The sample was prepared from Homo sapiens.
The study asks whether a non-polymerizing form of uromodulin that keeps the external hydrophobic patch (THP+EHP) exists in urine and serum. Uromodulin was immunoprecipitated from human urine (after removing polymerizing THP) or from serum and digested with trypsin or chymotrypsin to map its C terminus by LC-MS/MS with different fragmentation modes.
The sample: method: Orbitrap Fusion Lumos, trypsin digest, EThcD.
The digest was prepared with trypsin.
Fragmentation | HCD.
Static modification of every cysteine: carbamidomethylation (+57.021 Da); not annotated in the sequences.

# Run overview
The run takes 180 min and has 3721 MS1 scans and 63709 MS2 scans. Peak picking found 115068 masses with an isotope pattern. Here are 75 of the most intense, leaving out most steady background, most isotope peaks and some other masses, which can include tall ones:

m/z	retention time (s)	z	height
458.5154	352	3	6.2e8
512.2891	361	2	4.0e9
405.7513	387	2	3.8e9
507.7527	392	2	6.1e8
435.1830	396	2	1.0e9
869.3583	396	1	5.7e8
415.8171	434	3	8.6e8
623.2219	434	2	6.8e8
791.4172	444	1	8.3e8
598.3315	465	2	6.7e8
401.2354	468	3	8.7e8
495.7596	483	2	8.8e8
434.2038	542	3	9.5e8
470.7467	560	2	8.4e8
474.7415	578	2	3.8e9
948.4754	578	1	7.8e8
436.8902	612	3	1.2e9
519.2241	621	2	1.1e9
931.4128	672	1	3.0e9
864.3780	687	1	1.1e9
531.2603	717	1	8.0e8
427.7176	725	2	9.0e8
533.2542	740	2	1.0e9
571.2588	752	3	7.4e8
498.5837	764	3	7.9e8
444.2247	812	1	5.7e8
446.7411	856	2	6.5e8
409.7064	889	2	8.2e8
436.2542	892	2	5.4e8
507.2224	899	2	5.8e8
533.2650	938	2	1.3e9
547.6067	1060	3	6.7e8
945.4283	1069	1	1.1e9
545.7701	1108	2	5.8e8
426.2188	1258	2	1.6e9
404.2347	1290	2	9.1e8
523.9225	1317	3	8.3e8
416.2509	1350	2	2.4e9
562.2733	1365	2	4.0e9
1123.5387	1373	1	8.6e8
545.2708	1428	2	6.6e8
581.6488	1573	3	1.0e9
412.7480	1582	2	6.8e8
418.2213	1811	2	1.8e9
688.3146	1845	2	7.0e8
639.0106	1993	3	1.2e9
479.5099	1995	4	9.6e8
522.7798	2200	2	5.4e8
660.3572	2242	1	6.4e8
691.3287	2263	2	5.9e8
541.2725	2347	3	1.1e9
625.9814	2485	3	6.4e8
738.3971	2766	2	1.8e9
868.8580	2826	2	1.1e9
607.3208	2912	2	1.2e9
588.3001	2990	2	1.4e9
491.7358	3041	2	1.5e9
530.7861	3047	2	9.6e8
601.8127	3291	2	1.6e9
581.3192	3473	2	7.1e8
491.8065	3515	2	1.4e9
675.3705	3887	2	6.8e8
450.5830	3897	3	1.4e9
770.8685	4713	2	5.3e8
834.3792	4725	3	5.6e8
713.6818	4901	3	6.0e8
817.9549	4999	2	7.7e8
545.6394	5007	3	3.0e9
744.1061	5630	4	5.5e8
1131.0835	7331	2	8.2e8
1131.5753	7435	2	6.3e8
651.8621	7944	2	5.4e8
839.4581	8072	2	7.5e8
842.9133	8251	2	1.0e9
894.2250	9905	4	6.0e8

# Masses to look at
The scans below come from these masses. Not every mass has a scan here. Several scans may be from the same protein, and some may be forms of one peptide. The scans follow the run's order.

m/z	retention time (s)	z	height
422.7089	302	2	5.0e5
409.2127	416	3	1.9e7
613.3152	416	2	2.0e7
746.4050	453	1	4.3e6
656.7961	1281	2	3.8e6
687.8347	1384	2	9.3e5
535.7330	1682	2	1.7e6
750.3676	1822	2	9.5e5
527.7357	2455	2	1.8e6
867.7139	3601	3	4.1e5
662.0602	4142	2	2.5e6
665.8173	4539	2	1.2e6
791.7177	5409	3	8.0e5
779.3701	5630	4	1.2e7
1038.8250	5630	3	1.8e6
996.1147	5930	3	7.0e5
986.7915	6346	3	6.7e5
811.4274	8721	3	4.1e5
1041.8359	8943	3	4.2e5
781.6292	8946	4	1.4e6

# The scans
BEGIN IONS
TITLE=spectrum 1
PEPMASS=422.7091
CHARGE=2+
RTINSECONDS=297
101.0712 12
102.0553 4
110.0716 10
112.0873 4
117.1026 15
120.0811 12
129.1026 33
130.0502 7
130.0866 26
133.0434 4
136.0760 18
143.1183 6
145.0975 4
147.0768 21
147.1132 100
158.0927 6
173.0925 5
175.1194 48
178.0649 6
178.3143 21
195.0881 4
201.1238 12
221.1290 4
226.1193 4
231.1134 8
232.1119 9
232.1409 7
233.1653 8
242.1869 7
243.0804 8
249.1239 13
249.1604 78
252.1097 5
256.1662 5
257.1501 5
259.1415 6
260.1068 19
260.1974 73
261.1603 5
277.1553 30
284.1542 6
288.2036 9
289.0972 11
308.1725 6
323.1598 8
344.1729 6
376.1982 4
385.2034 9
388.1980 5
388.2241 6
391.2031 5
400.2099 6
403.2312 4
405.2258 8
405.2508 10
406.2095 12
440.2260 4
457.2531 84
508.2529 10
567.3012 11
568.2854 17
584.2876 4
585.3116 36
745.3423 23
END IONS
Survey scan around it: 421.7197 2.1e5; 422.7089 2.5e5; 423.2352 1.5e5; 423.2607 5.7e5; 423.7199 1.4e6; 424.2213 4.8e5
Putative IDs:
1. VCQPQGR - 99%
Protein: Keratinocyte proline-rich protein (KPRP, Q5T749) (or a close relative), a common contaminant
Peak labels: 175.1194 -> y1, 232.1409 -> y2, 457.2531 -> y4, 585.3116 -> y5, 745.3423 -> y6, 260.1068 -> b2, 158.0927 -> y1-17, 440.2260 -> y4-17, 568.2854 -> y5-17, 232.1119 -> a2, 101.0712 -> Imm-Q, 112.0873 -> Imm-R-17, 133.0434 -> Imm-C(cam)

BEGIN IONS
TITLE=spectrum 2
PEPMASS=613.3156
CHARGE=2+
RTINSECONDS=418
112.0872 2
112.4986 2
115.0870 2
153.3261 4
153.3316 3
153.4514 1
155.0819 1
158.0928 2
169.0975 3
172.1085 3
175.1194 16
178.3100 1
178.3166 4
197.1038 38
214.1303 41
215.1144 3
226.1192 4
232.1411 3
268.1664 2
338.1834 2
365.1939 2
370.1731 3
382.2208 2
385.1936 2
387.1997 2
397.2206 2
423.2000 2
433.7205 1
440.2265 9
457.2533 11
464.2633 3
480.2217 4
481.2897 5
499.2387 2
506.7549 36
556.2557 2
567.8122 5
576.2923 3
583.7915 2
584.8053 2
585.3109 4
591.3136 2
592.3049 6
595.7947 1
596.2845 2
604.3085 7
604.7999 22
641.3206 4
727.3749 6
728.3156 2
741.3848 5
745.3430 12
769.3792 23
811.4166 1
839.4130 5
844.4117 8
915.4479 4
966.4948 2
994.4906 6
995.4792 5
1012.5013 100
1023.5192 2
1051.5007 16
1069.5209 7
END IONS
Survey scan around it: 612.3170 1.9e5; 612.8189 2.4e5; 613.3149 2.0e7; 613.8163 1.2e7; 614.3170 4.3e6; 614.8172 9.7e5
Against scan 1, this peptide measures about 381.21 Da heavier. Recurring here: that scan's y1, y2, y4, y5 and y6. Shifted by that mass: that scan's b2 to 641.3206 (b6 here).
Putative IDs:
1. GRPAVCQPQGR - 99%
Protein: Keratinocyte proline-rich protein (KPRP, Q5T749) (or a close relative), a common contaminant
Peak labels: 175.1194 -> y1, 232.1411 -> y2, 457.2533 -> y4, 585.3109 -> y5, 745.3430 -> y6, 844.4117 -> y7, 915.4479 -> y8, 1012.5013 -> y9, 506.7549 -> y9(2+), 584.8053 -> y10(2+), 214.1303 -> b2, 382.2208 -> b4, 481.2897 -> b5, 641.3206 -> b6, 769.3792 -> b7, 385.1936 -> b7(2+), 433.7205 -> b8(2+), 994.4906 -> b9, 158.0928 -> y1-17, 215.1144 -> y2-17, 440.2265 -> y4-17, 728.3156 -> y6-17, 995.4792 -> y9-17, 576.2923 -> y10-17(2+), 197.1038 -> b2-17, 365.1939 -> b4-17, 464.2633 -> b5-17, 741.3848 -> a7, 966.4948 -> a9, 604.3085 -> precursor-18(2+), 604.7999 -> precursor-17(2+), 169.0975 -> internal PA, 226.1192 -> internal QP, 268.1664 -> internal PAV, 556.2557 -> internal PAVCQ, 112.0872 -> Imm-R-17

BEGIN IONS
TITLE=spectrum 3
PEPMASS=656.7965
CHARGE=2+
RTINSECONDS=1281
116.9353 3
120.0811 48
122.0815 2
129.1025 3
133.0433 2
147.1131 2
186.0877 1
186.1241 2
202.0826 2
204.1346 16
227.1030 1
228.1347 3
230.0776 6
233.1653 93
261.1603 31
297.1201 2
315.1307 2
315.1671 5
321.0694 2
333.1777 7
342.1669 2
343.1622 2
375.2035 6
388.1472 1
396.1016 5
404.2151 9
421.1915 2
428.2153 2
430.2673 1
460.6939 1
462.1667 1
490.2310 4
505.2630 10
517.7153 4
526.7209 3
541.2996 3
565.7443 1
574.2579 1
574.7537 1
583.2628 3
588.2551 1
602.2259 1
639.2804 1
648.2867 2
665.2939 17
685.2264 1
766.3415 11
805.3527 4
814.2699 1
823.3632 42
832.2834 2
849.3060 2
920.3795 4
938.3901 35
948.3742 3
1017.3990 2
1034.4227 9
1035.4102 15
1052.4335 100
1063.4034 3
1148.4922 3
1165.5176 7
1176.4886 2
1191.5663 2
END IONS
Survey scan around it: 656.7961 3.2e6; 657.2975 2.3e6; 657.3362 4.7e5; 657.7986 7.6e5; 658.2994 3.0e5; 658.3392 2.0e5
Putative IDs:
1. FLNN(deam)GTCTAEGK - 99%
Protein: Complement factor I (CFI, P05156)
Peak labels: 147.1131 -> y1, 204.1346 -> y2, 333.1777 -> y3, 404.2151 -> y4, 505.2630 -> y5, 665.2939 -> y6, 766.3415 -> y7, 823.3632 -> y8, 938.3901 -> y9, 1052.4335 -> y10, 526.7209 -> y10(2+), 1165.5176 -> y11, 583.2628 -> y11(2+), 261.1603 -> b2, 375.2035 -> b3, 490.2310 -> b4, 129.1025 -> y1-18, 186.1241 -> y2-18, 315.1671 -> y3-18, 805.3527 -> y8-18, 920.3795 -> y9-18, 460.6939 -> y9-18(2+), 1034.4227 -> y10-18, 1035.4102 -> y10-17, 517.7153 -> y10-18(2+), 1148.4922 -> y11-17, 574.2579 -> y11-18(2+), 574.7537 -> y11-17(2+), 233.1653 -> a2, 202.0826 -> internal NN(deam)-28, 228.1347 -> internal LN, 230.0776 -> internal NN(deam), 343.1622 -> internal LNN(deam), 388.1472 -> internal NN(deam)GT, 462.1667 -> internal CTAE, 120.0811 -> Imm-F, 133.0433 -> Imm-C(cam)

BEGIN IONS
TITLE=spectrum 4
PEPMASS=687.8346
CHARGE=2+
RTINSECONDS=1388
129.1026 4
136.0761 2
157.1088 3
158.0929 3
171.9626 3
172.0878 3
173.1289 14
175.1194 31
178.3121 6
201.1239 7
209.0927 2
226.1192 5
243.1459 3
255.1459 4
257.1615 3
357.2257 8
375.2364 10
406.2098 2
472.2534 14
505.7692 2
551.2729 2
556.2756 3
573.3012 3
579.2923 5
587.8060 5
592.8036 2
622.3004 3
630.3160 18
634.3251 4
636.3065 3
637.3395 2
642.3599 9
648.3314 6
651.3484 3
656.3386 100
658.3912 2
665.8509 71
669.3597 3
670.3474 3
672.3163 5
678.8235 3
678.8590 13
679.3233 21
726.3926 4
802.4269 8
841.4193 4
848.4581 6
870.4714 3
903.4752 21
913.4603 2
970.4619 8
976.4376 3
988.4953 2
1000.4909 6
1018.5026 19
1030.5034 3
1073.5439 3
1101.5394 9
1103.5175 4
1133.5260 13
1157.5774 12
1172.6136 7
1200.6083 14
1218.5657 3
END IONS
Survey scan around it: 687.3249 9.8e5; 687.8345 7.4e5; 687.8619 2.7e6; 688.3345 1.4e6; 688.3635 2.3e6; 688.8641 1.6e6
Putative IDs:
1. RIEISSPCCPR - 50%
Protein: Keratinocyte proline-rich protein (KPRP, Q5T749) (or a close relative), a common contaminant, if the peptide is right
Peak labels: 175.1194 -> y1, 976.4376 -> y8, 1218.5657 -> y10, 1103.5175 -> b9, 157.1088 -> y1-18, 158.0929 -> y1-17, 255.1459 -> y2-17, 669.3597 -> b6-17, 678.8235 -> precursor-18(2+), 679.3233 -> precursor-17(2+)

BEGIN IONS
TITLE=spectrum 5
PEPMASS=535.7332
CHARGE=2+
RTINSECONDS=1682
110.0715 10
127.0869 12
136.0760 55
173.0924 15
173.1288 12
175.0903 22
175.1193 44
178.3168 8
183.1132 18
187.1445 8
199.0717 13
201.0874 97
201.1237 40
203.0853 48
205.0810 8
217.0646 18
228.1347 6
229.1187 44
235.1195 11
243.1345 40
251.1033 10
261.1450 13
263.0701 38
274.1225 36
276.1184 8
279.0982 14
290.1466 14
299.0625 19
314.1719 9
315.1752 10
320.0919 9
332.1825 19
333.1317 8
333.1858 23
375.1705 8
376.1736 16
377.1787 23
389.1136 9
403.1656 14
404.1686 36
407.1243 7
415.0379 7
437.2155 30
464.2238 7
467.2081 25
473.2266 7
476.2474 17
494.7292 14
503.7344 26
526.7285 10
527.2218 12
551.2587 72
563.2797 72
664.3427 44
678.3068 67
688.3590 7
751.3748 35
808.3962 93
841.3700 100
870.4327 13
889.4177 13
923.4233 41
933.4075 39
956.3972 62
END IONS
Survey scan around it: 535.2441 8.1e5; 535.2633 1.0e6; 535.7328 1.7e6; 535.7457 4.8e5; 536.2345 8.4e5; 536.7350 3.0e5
Putative IDs:
1. M(ox)DGSLNFN(deam)R - 99%
Protein: Fibrinogen alpha chain (FGA, P02671)
Peak labels: 175.1193 -> y1, 290.1466 -> y2, 437.2155 -> y3, 551.2587 -> y4, 664.3427 -> y5, 751.3748 -> y6, 808.3962 -> y7, 923.4233 -> y8, 263.0701 -> b2, 320.0919 -> b3, 407.1243 -> b4, 199.0717 -> b2-64, 389.1136 -> b4-18, 503.7344 -> precursor-64(2+), 526.7285 -> precursor-18(2+), 527.2218 -> precursor-17(2+)

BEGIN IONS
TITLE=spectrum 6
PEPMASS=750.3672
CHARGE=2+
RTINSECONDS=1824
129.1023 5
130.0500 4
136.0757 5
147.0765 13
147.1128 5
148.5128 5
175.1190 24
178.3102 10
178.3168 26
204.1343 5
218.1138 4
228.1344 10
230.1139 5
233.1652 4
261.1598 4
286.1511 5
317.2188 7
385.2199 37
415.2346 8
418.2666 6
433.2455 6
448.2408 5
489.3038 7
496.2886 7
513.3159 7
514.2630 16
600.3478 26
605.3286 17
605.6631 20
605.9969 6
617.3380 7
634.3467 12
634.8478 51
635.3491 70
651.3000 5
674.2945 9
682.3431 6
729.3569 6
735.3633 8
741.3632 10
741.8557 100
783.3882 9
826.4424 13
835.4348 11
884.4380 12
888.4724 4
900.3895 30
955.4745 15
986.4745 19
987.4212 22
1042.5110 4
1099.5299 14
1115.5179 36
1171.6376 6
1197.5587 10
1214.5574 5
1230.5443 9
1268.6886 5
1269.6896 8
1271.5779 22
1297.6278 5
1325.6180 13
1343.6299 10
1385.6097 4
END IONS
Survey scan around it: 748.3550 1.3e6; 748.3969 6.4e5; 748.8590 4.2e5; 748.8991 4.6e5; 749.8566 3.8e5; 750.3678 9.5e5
Putative IDs:
1. RLDQ(deam)CPESPLQR - 99%
Protein: Keratinocyte proline-rich protein (KPRP, Q5T749) (or a close relative), a common contaminant
Peak labels: 175.1190 -> y1, 513.3159 -> y4, 600.3478 -> y5, 826.4424 -> y7, 986.4745 -> y8, 1115.5179 -> y9, 1230.5443 -> y10, 1343.6299 -> y11, 385.2199 -> b3, 514.2630 -> b4, 674.2945 -> b5, 900.3895 -> b7, 987.4212 -> b8, 1197.5587 -> b10, 1325.6180 -> b11, 286.1511 -> y2-17, 496.2886 -> y4-17, 1297.6278 -> a11, 741.3632 -> precursor-18(2+), 741.8557 -> precursor-17(2+)

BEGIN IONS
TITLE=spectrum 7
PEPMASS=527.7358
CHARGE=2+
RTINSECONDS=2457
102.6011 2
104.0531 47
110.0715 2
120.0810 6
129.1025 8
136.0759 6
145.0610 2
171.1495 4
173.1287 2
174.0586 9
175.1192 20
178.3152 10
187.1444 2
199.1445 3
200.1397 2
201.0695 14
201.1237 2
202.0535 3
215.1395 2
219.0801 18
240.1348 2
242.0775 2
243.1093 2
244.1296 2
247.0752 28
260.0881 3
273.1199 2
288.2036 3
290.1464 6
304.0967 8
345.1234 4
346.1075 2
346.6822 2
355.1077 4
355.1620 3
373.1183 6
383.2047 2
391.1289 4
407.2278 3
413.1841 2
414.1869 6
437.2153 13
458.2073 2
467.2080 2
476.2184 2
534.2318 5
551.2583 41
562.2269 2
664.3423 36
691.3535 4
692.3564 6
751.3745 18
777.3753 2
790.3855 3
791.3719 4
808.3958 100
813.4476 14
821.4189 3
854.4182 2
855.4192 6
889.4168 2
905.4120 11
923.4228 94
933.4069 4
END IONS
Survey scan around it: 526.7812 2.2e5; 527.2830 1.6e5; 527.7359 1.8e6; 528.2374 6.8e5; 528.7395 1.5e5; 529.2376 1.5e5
Compared with scan 5, this peptide measures about 15.99 Da lighter. The peaks in common include scan 5's y1, y2, y3, y4, y5, y6, y7 and y8. Shifted by that mass: that scan's b2 to 247.0752, b3 to 304.0967, b4 to 391.1289.
Putative IDs:
1. MDGSLNFN(deam)R - 99%
Protein: Fibrinogen alpha chain (FGA, P02671)
Peak labels: 175.1192 -> y1, 290.1464 -> y2, 437.2153 -> y3, 551.2583 -> y4, 664.3423 -> y5, 751.3745 -> y6, 808.3958 -> y7, 923.4228 -> y8, 247.0752 -> b2, 304.0967 -> b3, 391.1289 -> b4, 273.1199 -> y2-17, 534.2318 -> y4-17, 790.3855 -> y7-18, 791.3719 -> y7-17, 905.4120 -> y8-18, 373.1183 -> b4-18, 219.0801 -> a2, 145.0610 -> internal GS, 173.1287 -> internal SL-28, 201.1237 -> internal SL, 242.0775 -> internal DGS-18, 260.0881 -> internal DGS, 104.0531 -> Imm-M, 120.0810 -> Imm-F

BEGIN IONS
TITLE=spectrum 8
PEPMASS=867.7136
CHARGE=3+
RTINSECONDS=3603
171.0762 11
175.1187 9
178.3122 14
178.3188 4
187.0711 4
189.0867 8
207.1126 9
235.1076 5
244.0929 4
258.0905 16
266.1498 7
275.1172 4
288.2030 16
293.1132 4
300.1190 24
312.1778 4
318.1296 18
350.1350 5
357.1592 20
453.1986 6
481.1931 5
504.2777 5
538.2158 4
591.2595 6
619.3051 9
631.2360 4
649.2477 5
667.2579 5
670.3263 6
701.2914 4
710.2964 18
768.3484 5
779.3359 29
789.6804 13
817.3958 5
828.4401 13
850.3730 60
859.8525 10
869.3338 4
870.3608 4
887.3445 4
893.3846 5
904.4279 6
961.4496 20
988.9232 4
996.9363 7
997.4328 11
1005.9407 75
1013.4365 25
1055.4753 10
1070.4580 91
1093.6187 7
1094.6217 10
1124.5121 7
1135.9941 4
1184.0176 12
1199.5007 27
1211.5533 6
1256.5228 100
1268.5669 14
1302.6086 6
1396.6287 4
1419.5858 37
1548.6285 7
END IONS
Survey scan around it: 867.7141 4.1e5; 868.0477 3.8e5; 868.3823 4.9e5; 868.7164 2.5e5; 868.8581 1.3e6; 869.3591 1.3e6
Putative IDs:
1. FSPCVPQCQTQGSYGSFTEQHR - 99%
Protein: Keratinocyte proline-rich protein (KPRP, Q5T749) (or a close relative), a common contaminant
Peak labels: 175.1187 -> y1, 312.1778 -> y2, 670.3263 -> y5, 817.3958 -> y6, 904.4279 -> y7, 961.4496 -> y8, 1124.5121 -> y9, 1211.5533 -> y10, 1268.5669 -> y11, 1396.6287 -> y12, 893.3846 -> y15(2+), 1005.9407 -> y17(2+), 1055.4753 -> y18(2+), 1184.0176 -> y20(2+), 789.6804 -> y20(3+), 235.1076 -> b2, 591.2595 -> b5, 996.9363 -> y17-18(2+), 997.4328 -> y17-17(2+), 207.1126 -> a2, 357.1592 -> internal PCV

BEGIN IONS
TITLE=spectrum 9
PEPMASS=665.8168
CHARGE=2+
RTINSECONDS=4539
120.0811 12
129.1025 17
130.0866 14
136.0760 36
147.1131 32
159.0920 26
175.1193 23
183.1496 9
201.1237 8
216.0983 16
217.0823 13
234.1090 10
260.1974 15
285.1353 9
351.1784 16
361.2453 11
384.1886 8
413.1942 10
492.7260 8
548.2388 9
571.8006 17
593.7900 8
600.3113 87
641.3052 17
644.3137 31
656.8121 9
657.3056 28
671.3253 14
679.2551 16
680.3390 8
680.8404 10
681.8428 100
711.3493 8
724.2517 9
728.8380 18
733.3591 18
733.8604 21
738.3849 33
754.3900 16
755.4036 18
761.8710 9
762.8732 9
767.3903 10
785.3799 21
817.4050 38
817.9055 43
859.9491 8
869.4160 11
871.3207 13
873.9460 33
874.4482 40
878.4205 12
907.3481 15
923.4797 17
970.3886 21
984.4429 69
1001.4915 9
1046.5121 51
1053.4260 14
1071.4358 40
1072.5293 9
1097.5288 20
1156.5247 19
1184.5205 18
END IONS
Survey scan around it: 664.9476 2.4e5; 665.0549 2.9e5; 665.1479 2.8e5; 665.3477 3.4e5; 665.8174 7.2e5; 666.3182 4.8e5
Putative IDs:
1. FHQLDIDDLQS - 99%
Protein: Carbonyl reductase [NADPH] 1 (CBR1, P16152) (or a close relative)
Peak labels: 234.1090 -> y2, 1046.5121 -> y9, 285.1353 -> b2, 413.1942 -> b3, 641.3052 -> b5, 754.3900 -> b6, 869.4160 -> b7, 984.4429 -> b8, 492.7260 -> b8(2+), 1097.5288 -> b9, 216.0983 -> y2-18, 217.0823 -> y2-17, 656.8121 -> precursor-18(2+), 657.3056 -> precursor-17(2+), 120.0811 -> Imm-F

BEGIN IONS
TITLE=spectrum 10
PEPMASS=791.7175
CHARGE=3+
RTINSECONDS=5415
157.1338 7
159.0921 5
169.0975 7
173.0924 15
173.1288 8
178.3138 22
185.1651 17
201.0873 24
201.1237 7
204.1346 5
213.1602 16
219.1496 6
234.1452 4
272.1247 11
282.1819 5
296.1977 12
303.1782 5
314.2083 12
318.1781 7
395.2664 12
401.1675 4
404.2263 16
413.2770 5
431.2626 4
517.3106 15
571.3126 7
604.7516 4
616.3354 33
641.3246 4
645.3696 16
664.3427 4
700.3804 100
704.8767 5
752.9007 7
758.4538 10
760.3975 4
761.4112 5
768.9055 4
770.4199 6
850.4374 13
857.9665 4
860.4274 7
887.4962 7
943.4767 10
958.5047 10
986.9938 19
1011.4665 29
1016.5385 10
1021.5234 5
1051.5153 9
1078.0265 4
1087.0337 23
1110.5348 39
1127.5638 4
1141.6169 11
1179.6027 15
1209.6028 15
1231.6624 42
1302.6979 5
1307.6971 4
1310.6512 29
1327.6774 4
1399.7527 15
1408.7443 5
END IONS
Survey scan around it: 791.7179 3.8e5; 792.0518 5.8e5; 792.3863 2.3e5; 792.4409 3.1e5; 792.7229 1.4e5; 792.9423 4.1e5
Putative IDs:
1. AEAESWYQTKYEELQITAGR - 99%
Protein: Keratin, type II cytoskeletal 6B (KRT6B, P04259) (or a close relative), a common contaminant
Peak labels: 303.1782 -> y3, 404.2263 -> y4, 517.3106 -> y5, 645.3696 -> y6, 758.4538 -> y7, 887.4962 -> y8, 1016.5385 -> y9, 1179.6027 -> y10, 1307.6971 -> y11, 1408.7443 -> y12, 704.8767 -> y12(2+), 768.9055 -> y13(2+), 850.4374 -> y14(2+), 943.4767 -> y15(2+), 986.9938 -> y16(2+), 1051.5153 -> y17(2+), 1087.0337 -> y18(2+), 201.0873 -> b2, 272.1247 -> b3, 401.1675 -> b4, 760.3975 -> y13-17(2+), 1078.0265 -> y18-18(2+), 173.0924 -> a2, 159.0921 -> Imm-W

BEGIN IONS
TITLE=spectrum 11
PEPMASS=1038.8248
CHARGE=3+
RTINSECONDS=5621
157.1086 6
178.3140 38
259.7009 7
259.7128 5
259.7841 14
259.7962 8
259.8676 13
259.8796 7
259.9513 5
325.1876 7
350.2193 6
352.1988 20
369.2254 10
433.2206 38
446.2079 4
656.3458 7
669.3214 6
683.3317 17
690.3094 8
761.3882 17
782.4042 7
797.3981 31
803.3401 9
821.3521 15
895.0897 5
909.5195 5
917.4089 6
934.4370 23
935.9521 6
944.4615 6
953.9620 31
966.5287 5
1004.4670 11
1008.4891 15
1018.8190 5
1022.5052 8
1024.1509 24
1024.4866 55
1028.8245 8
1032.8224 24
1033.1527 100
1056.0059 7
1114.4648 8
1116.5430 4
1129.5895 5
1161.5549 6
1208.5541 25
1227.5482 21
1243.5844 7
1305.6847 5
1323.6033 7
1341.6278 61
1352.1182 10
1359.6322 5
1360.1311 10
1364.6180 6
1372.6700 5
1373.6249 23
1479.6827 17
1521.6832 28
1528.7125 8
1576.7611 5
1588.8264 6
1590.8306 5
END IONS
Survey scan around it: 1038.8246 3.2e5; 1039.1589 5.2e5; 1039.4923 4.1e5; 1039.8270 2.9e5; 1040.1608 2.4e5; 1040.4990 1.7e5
Putative IDs:
1. RFEPCSSSYLPLRPSEGFPNYCTPPR - 90%
Protein: Keratinocyte proline-rich protein (KPRP, Q5T749) (or a close relative), a common contaminant
Peak labels: 369.2254 -> y3, 1004.4670 -> y8, 1208.5541 -> y10, 1521.6832 -> y13, 944.4615 -> y16(2+), 1341.6278 -> y23(2+), 1479.6827 -> y25(2+), 433.2206 -> b3, 690.3094 -> b5, 1114.4648 -> b9, 1227.5482 -> b10, 797.3981 -> b13(2+), 953.9620 -> b16(2+), 1056.0059 -> b18(2+), 1161.5549 -> b20(2+), 1373.6249 -> b23(2+), 157.1086 -> y1-18, 352.1988 -> y3-17, 935.9521 -> y16-17(2+), 1576.7611 -> b13-17, 1364.6180 -> b23-18(2+), 1032.8224 -> precursor-18(3+), 1033.1527 -> precursor-17(3+)

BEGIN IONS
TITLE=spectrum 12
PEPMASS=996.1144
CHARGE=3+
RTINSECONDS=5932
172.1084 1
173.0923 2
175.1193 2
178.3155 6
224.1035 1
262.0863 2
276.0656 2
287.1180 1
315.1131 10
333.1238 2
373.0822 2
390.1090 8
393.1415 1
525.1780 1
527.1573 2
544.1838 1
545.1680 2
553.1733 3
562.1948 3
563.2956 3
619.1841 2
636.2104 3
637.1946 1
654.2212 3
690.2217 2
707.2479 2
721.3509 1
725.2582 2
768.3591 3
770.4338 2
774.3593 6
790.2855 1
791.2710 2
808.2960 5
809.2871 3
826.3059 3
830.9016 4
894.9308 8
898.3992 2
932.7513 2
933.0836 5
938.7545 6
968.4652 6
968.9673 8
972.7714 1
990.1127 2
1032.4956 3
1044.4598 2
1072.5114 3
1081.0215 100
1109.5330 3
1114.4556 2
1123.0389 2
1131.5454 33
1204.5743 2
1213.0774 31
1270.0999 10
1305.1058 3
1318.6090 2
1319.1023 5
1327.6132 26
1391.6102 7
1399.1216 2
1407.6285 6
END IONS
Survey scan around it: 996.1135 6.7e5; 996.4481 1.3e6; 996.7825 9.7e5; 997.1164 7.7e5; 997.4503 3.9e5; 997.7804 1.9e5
Putative IDs:
1. ATCN(deam)NYTPQFQLRPSYSSCFPQYR - 85%
2. ATCNN(deam)YTPQFQLRPSYSSCFPQYR - 15%
The doubt is over which residue is modified.
Protein: Keratinocyte proline-rich protein (KPRP, Q5T749) (or a close relative), a common contaminant
Peak labels for the leading candidate: 175.1193 -> y1, 563.2956 -> y4, 1044.4598 -> y8, 1391.6102 -> y11, 774.3593 -> y12(2+), 830.9016 -> y13(2+), 894.9308 -> y14(2+), 968.4652 -> y15(2+), 1032.4956 -> y16(2+), 1081.0215 -> y17(2+), 1131.5454 -> y18(2+), 1213.0774 -> y19(2+), 1270.0999 -> y20(2+), 1327.6132 -> y21(2+), 1407.6285 -> y22(2+), 938.7545 -> y22(3+), 173.0923 -> b2, 333.1238 -> b3, 562.1948 -> b5, 725.2582 -> b6, 826.3059 -> b7, 1072.5114 -> y17-17(2+), 1123.0389 -> y18-17(2+), 1204.5743 -> y19-17(2+), 1318.6090 -> y21-18(2+), 1319.1023 -> y21-17(2+), 1399.1216 -> y22-17(2+), 315.1131 -> b3-18, 544.1838 -> b5-18, 545.1680 -> b5-17, 707.2479 -> b6-18, 808.2960 -> b7-18, 809.2871 -> b7-17, 990.1127 -> precursor-18(3+), 262.0863 -> internal TC, 276.0656 -> internal CN(deam), 390.1090 -> internal CN(deam)N, 393.1415 -> internal N(deam)NY, 553.1733 -> internal CN(deam)NY, 770.4338 -> internal PQFQLR, 968.9673 -> y15(2+)+i

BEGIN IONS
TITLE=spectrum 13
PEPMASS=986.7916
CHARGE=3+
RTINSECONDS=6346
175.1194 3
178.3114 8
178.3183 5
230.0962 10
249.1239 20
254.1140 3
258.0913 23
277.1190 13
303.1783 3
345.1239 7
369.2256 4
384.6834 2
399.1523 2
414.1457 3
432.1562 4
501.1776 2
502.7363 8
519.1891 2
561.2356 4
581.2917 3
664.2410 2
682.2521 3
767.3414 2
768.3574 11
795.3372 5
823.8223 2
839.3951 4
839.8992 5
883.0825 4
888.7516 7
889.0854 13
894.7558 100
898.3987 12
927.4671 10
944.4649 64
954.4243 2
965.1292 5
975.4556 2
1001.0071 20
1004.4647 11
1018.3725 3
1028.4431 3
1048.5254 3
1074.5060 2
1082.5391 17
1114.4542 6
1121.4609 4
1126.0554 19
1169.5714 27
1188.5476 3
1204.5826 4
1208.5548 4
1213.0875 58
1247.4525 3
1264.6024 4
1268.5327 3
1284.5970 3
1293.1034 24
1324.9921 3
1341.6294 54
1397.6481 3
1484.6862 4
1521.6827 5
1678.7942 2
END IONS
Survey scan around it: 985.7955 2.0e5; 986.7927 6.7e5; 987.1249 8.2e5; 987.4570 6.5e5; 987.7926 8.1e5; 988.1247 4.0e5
Relative to scan 11, the neutral mass is about 156.10 Da lighter. The peaks in common include that scan's y3, y8, y10, y13, y16(2+) and y23(2+). Moved by the same mass: that scan's b3 to 277.1190 (b2 here).
Putative IDs:
1. FEPCSSSYLPLRPSEGFPNYCTPPR - 99%
Protein: Keratinocyte proline-rich protein (KPRP, Q5T749) (or a close relative), a common contaminant
Peak labels: 175.1194 -> y1, 369.2256 -> y3, 1004.4647 -> y8, 502.7363 -> y8(2+), 1208.5548 -> y10, 1521.6827 -> y13, 839.3951 -> y14(2+), 944.4649 -> y16(2+), 1001.0071 -> y17(2+), 1082.5391 -> y18(2+), 1126.0554 -> y19(2+), 1169.5714 -> y20(2+), 1213.0875 -> y21(2+), 1293.1034 -> y22(2+), 1341.6294 -> y23(2+), 894.7558 -> y23(3+), 277.1190 -> b2, 1204.5826 -> y21-17(2+), 1284.5970 -> y22-17(2+), 1397.6481 -> y24-17(2+), 1074.5060 -> b19-18(2+), 249.1239 -> a2, 230.0962 -> internal PC-28, 258.0913 -> internal PC, 345.1239 -> internal PCS, 432.1562 -> internal PCSS, 519.1891 -> internal PCSSS, 682.2521 -> internal PCSSSY, 839.8992 -> y14(2+)+i

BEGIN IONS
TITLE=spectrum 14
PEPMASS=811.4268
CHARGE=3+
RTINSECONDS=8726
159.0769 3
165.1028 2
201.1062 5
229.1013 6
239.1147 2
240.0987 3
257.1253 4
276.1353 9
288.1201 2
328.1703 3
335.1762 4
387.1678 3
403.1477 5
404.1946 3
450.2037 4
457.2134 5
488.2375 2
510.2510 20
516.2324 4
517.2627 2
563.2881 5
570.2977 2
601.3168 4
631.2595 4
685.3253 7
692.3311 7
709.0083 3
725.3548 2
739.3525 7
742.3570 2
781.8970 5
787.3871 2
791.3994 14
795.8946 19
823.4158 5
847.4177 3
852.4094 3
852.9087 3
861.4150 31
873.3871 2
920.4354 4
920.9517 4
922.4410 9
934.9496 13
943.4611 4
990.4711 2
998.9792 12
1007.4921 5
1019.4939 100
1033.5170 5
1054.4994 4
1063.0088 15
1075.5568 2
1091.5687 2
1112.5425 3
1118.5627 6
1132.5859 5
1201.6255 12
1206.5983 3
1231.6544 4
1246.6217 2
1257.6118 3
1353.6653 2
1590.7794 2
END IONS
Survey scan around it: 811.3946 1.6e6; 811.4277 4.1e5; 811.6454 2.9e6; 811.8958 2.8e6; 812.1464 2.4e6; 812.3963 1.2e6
Putative IDs: unassigned

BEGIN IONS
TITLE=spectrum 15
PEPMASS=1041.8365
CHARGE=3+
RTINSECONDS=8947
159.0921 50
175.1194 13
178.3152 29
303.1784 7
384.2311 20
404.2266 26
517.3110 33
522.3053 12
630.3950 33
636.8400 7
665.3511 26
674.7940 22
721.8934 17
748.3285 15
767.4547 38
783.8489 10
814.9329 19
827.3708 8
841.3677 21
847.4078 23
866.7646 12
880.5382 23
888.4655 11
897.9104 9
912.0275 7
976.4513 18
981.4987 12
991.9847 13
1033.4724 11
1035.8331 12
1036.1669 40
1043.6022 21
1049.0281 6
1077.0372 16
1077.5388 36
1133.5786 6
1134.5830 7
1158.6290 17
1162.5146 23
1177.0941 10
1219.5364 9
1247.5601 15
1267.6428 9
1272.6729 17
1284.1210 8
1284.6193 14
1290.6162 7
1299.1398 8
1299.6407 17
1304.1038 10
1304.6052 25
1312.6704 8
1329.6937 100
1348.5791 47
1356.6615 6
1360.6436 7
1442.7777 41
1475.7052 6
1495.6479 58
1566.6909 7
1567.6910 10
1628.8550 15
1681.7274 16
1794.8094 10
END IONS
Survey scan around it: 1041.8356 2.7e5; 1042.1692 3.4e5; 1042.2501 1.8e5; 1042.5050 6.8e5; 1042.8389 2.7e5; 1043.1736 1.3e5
Putative IDs:
1. RGFGSLNDEGEGEFWLGNDYLHLLTQR - 99%
Protein: Fibrinogen alpha chain (FGA, P02671)
Peak labels: 175.1194 -> y1, 303.1784 -> y2, 404.2266 -> y3, 517.3110 -> y4, 630.3950 -> y5, 767.4547 -> y6, 384.2311 -> y6(2+), 880.5382 -> y7, 1043.6022 -> y8, 522.3053 -> y8(2+), 1158.6290 -> y9, 1272.6729 -> y10, 636.8400 -> y10(2+), 1329.6937 -> y11, 665.3511 -> y11(2+), 1442.7777 -> y12, 721.8934 -> y12(2+), 1628.8550 -> y13, 814.9329 -> y13(2+), 888.4655 -> y14(2+), 981.4987 -> y16(2+), 847.4078 -> b8, 976.4513 -> b9, 1033.4724 -> b10, 1162.5146 -> b11, 1219.5364 -> b12, 1348.5791 -> b13, 674.7940 -> b13(2+), 1495.6479 -> b14, 748.3285 -> b14(2+), 1681.7274 -> b15, 841.3677 -> b15(2+), 1794.8094 -> b16, 897.9104 -> b16(2+), 1247.5601 -> b22(2+), 1304.1038 -> b23(2+), 1360.6436 -> b24(2+), 1312.6704 -> y11-17, 1035.8331 -> precursor-18(3+), 1036.1669 -> precursor-17(3+), 159.0921 -> Imm-W, 1304.6052 -> b23(2+)+i

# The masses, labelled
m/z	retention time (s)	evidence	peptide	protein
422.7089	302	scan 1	VCQPQGR	KPRP (or a close relative), a contaminant
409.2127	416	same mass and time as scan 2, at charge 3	GRPAVCQPQGR	KPRP (or a close relative), a contaminant
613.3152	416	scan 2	GRPAVCQPQGR	KPRP (or a close relative), a contaminant
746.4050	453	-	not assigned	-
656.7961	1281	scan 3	FLNN(deam)GTCTAEGK	CFI
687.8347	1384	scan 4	RIEISSPCCPR (only a guess)	KPRP (or a close relative), a contaminant, if the peptide is right
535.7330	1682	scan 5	M(ox)DGSLNFN(deam)R	FGA
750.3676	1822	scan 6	RLDQ(deam)CPESPLQR	KPRP (or a close relative), a contaminant
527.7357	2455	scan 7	MDGSLNFN(deam)R	FGA
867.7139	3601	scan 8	FSPCVPQCQTQGSYGSFTEQHR	KPRP (or a close relative), a contaminant
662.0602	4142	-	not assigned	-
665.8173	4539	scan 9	FHQLDIDDLQS	CBR1 (or a close relative)
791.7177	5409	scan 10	AEAESWYQTKYEELQITAGR	KRT6B (or a close relative), a contaminant
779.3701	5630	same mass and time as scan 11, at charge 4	RFEPCSSSYLPLRPSEGFPNYCTPPR	KPRP (or a close relative), a contaminant
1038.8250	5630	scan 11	RFEPCSSSYLPLRPSEGFPNYCTPPR	KPRP (or a close relative), a contaminant
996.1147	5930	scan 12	ATCN(deam)NYTPQFQLRPSYSSCFPQYR (site uncertain)	KPRP (or a close relative), a contaminant
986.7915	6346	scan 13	FEPCSSSYLPLRPSEGFPNYCTPPR	KPRP (or a close relative), a contaminant
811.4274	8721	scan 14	not assigned	-
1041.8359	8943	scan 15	RGFGSLNDEGEGEFWLGNDYLHLLTQR	FGA
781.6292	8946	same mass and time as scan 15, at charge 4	RGFGSLNDEGEGEFWLGNDYLHLLTQR	FGA

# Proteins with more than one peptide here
- Scans 1, 2, 6, 8, 11, 12 and 13: 7 peptides of Keratinocyte proline-rich protein (KPRP, Q5T749), a common contaminant. These scans cover residues 167-177, 199-222, 227-248, 274-299 and 387-398 of its 579 residues. Scan 4 may belong here too.
- Scans 5, 7 and 15: 2 peptides of Fibrinogen alpha chain (FGA, P02671). These scans cover residues 679-687 and 694-720 of its 866 residues.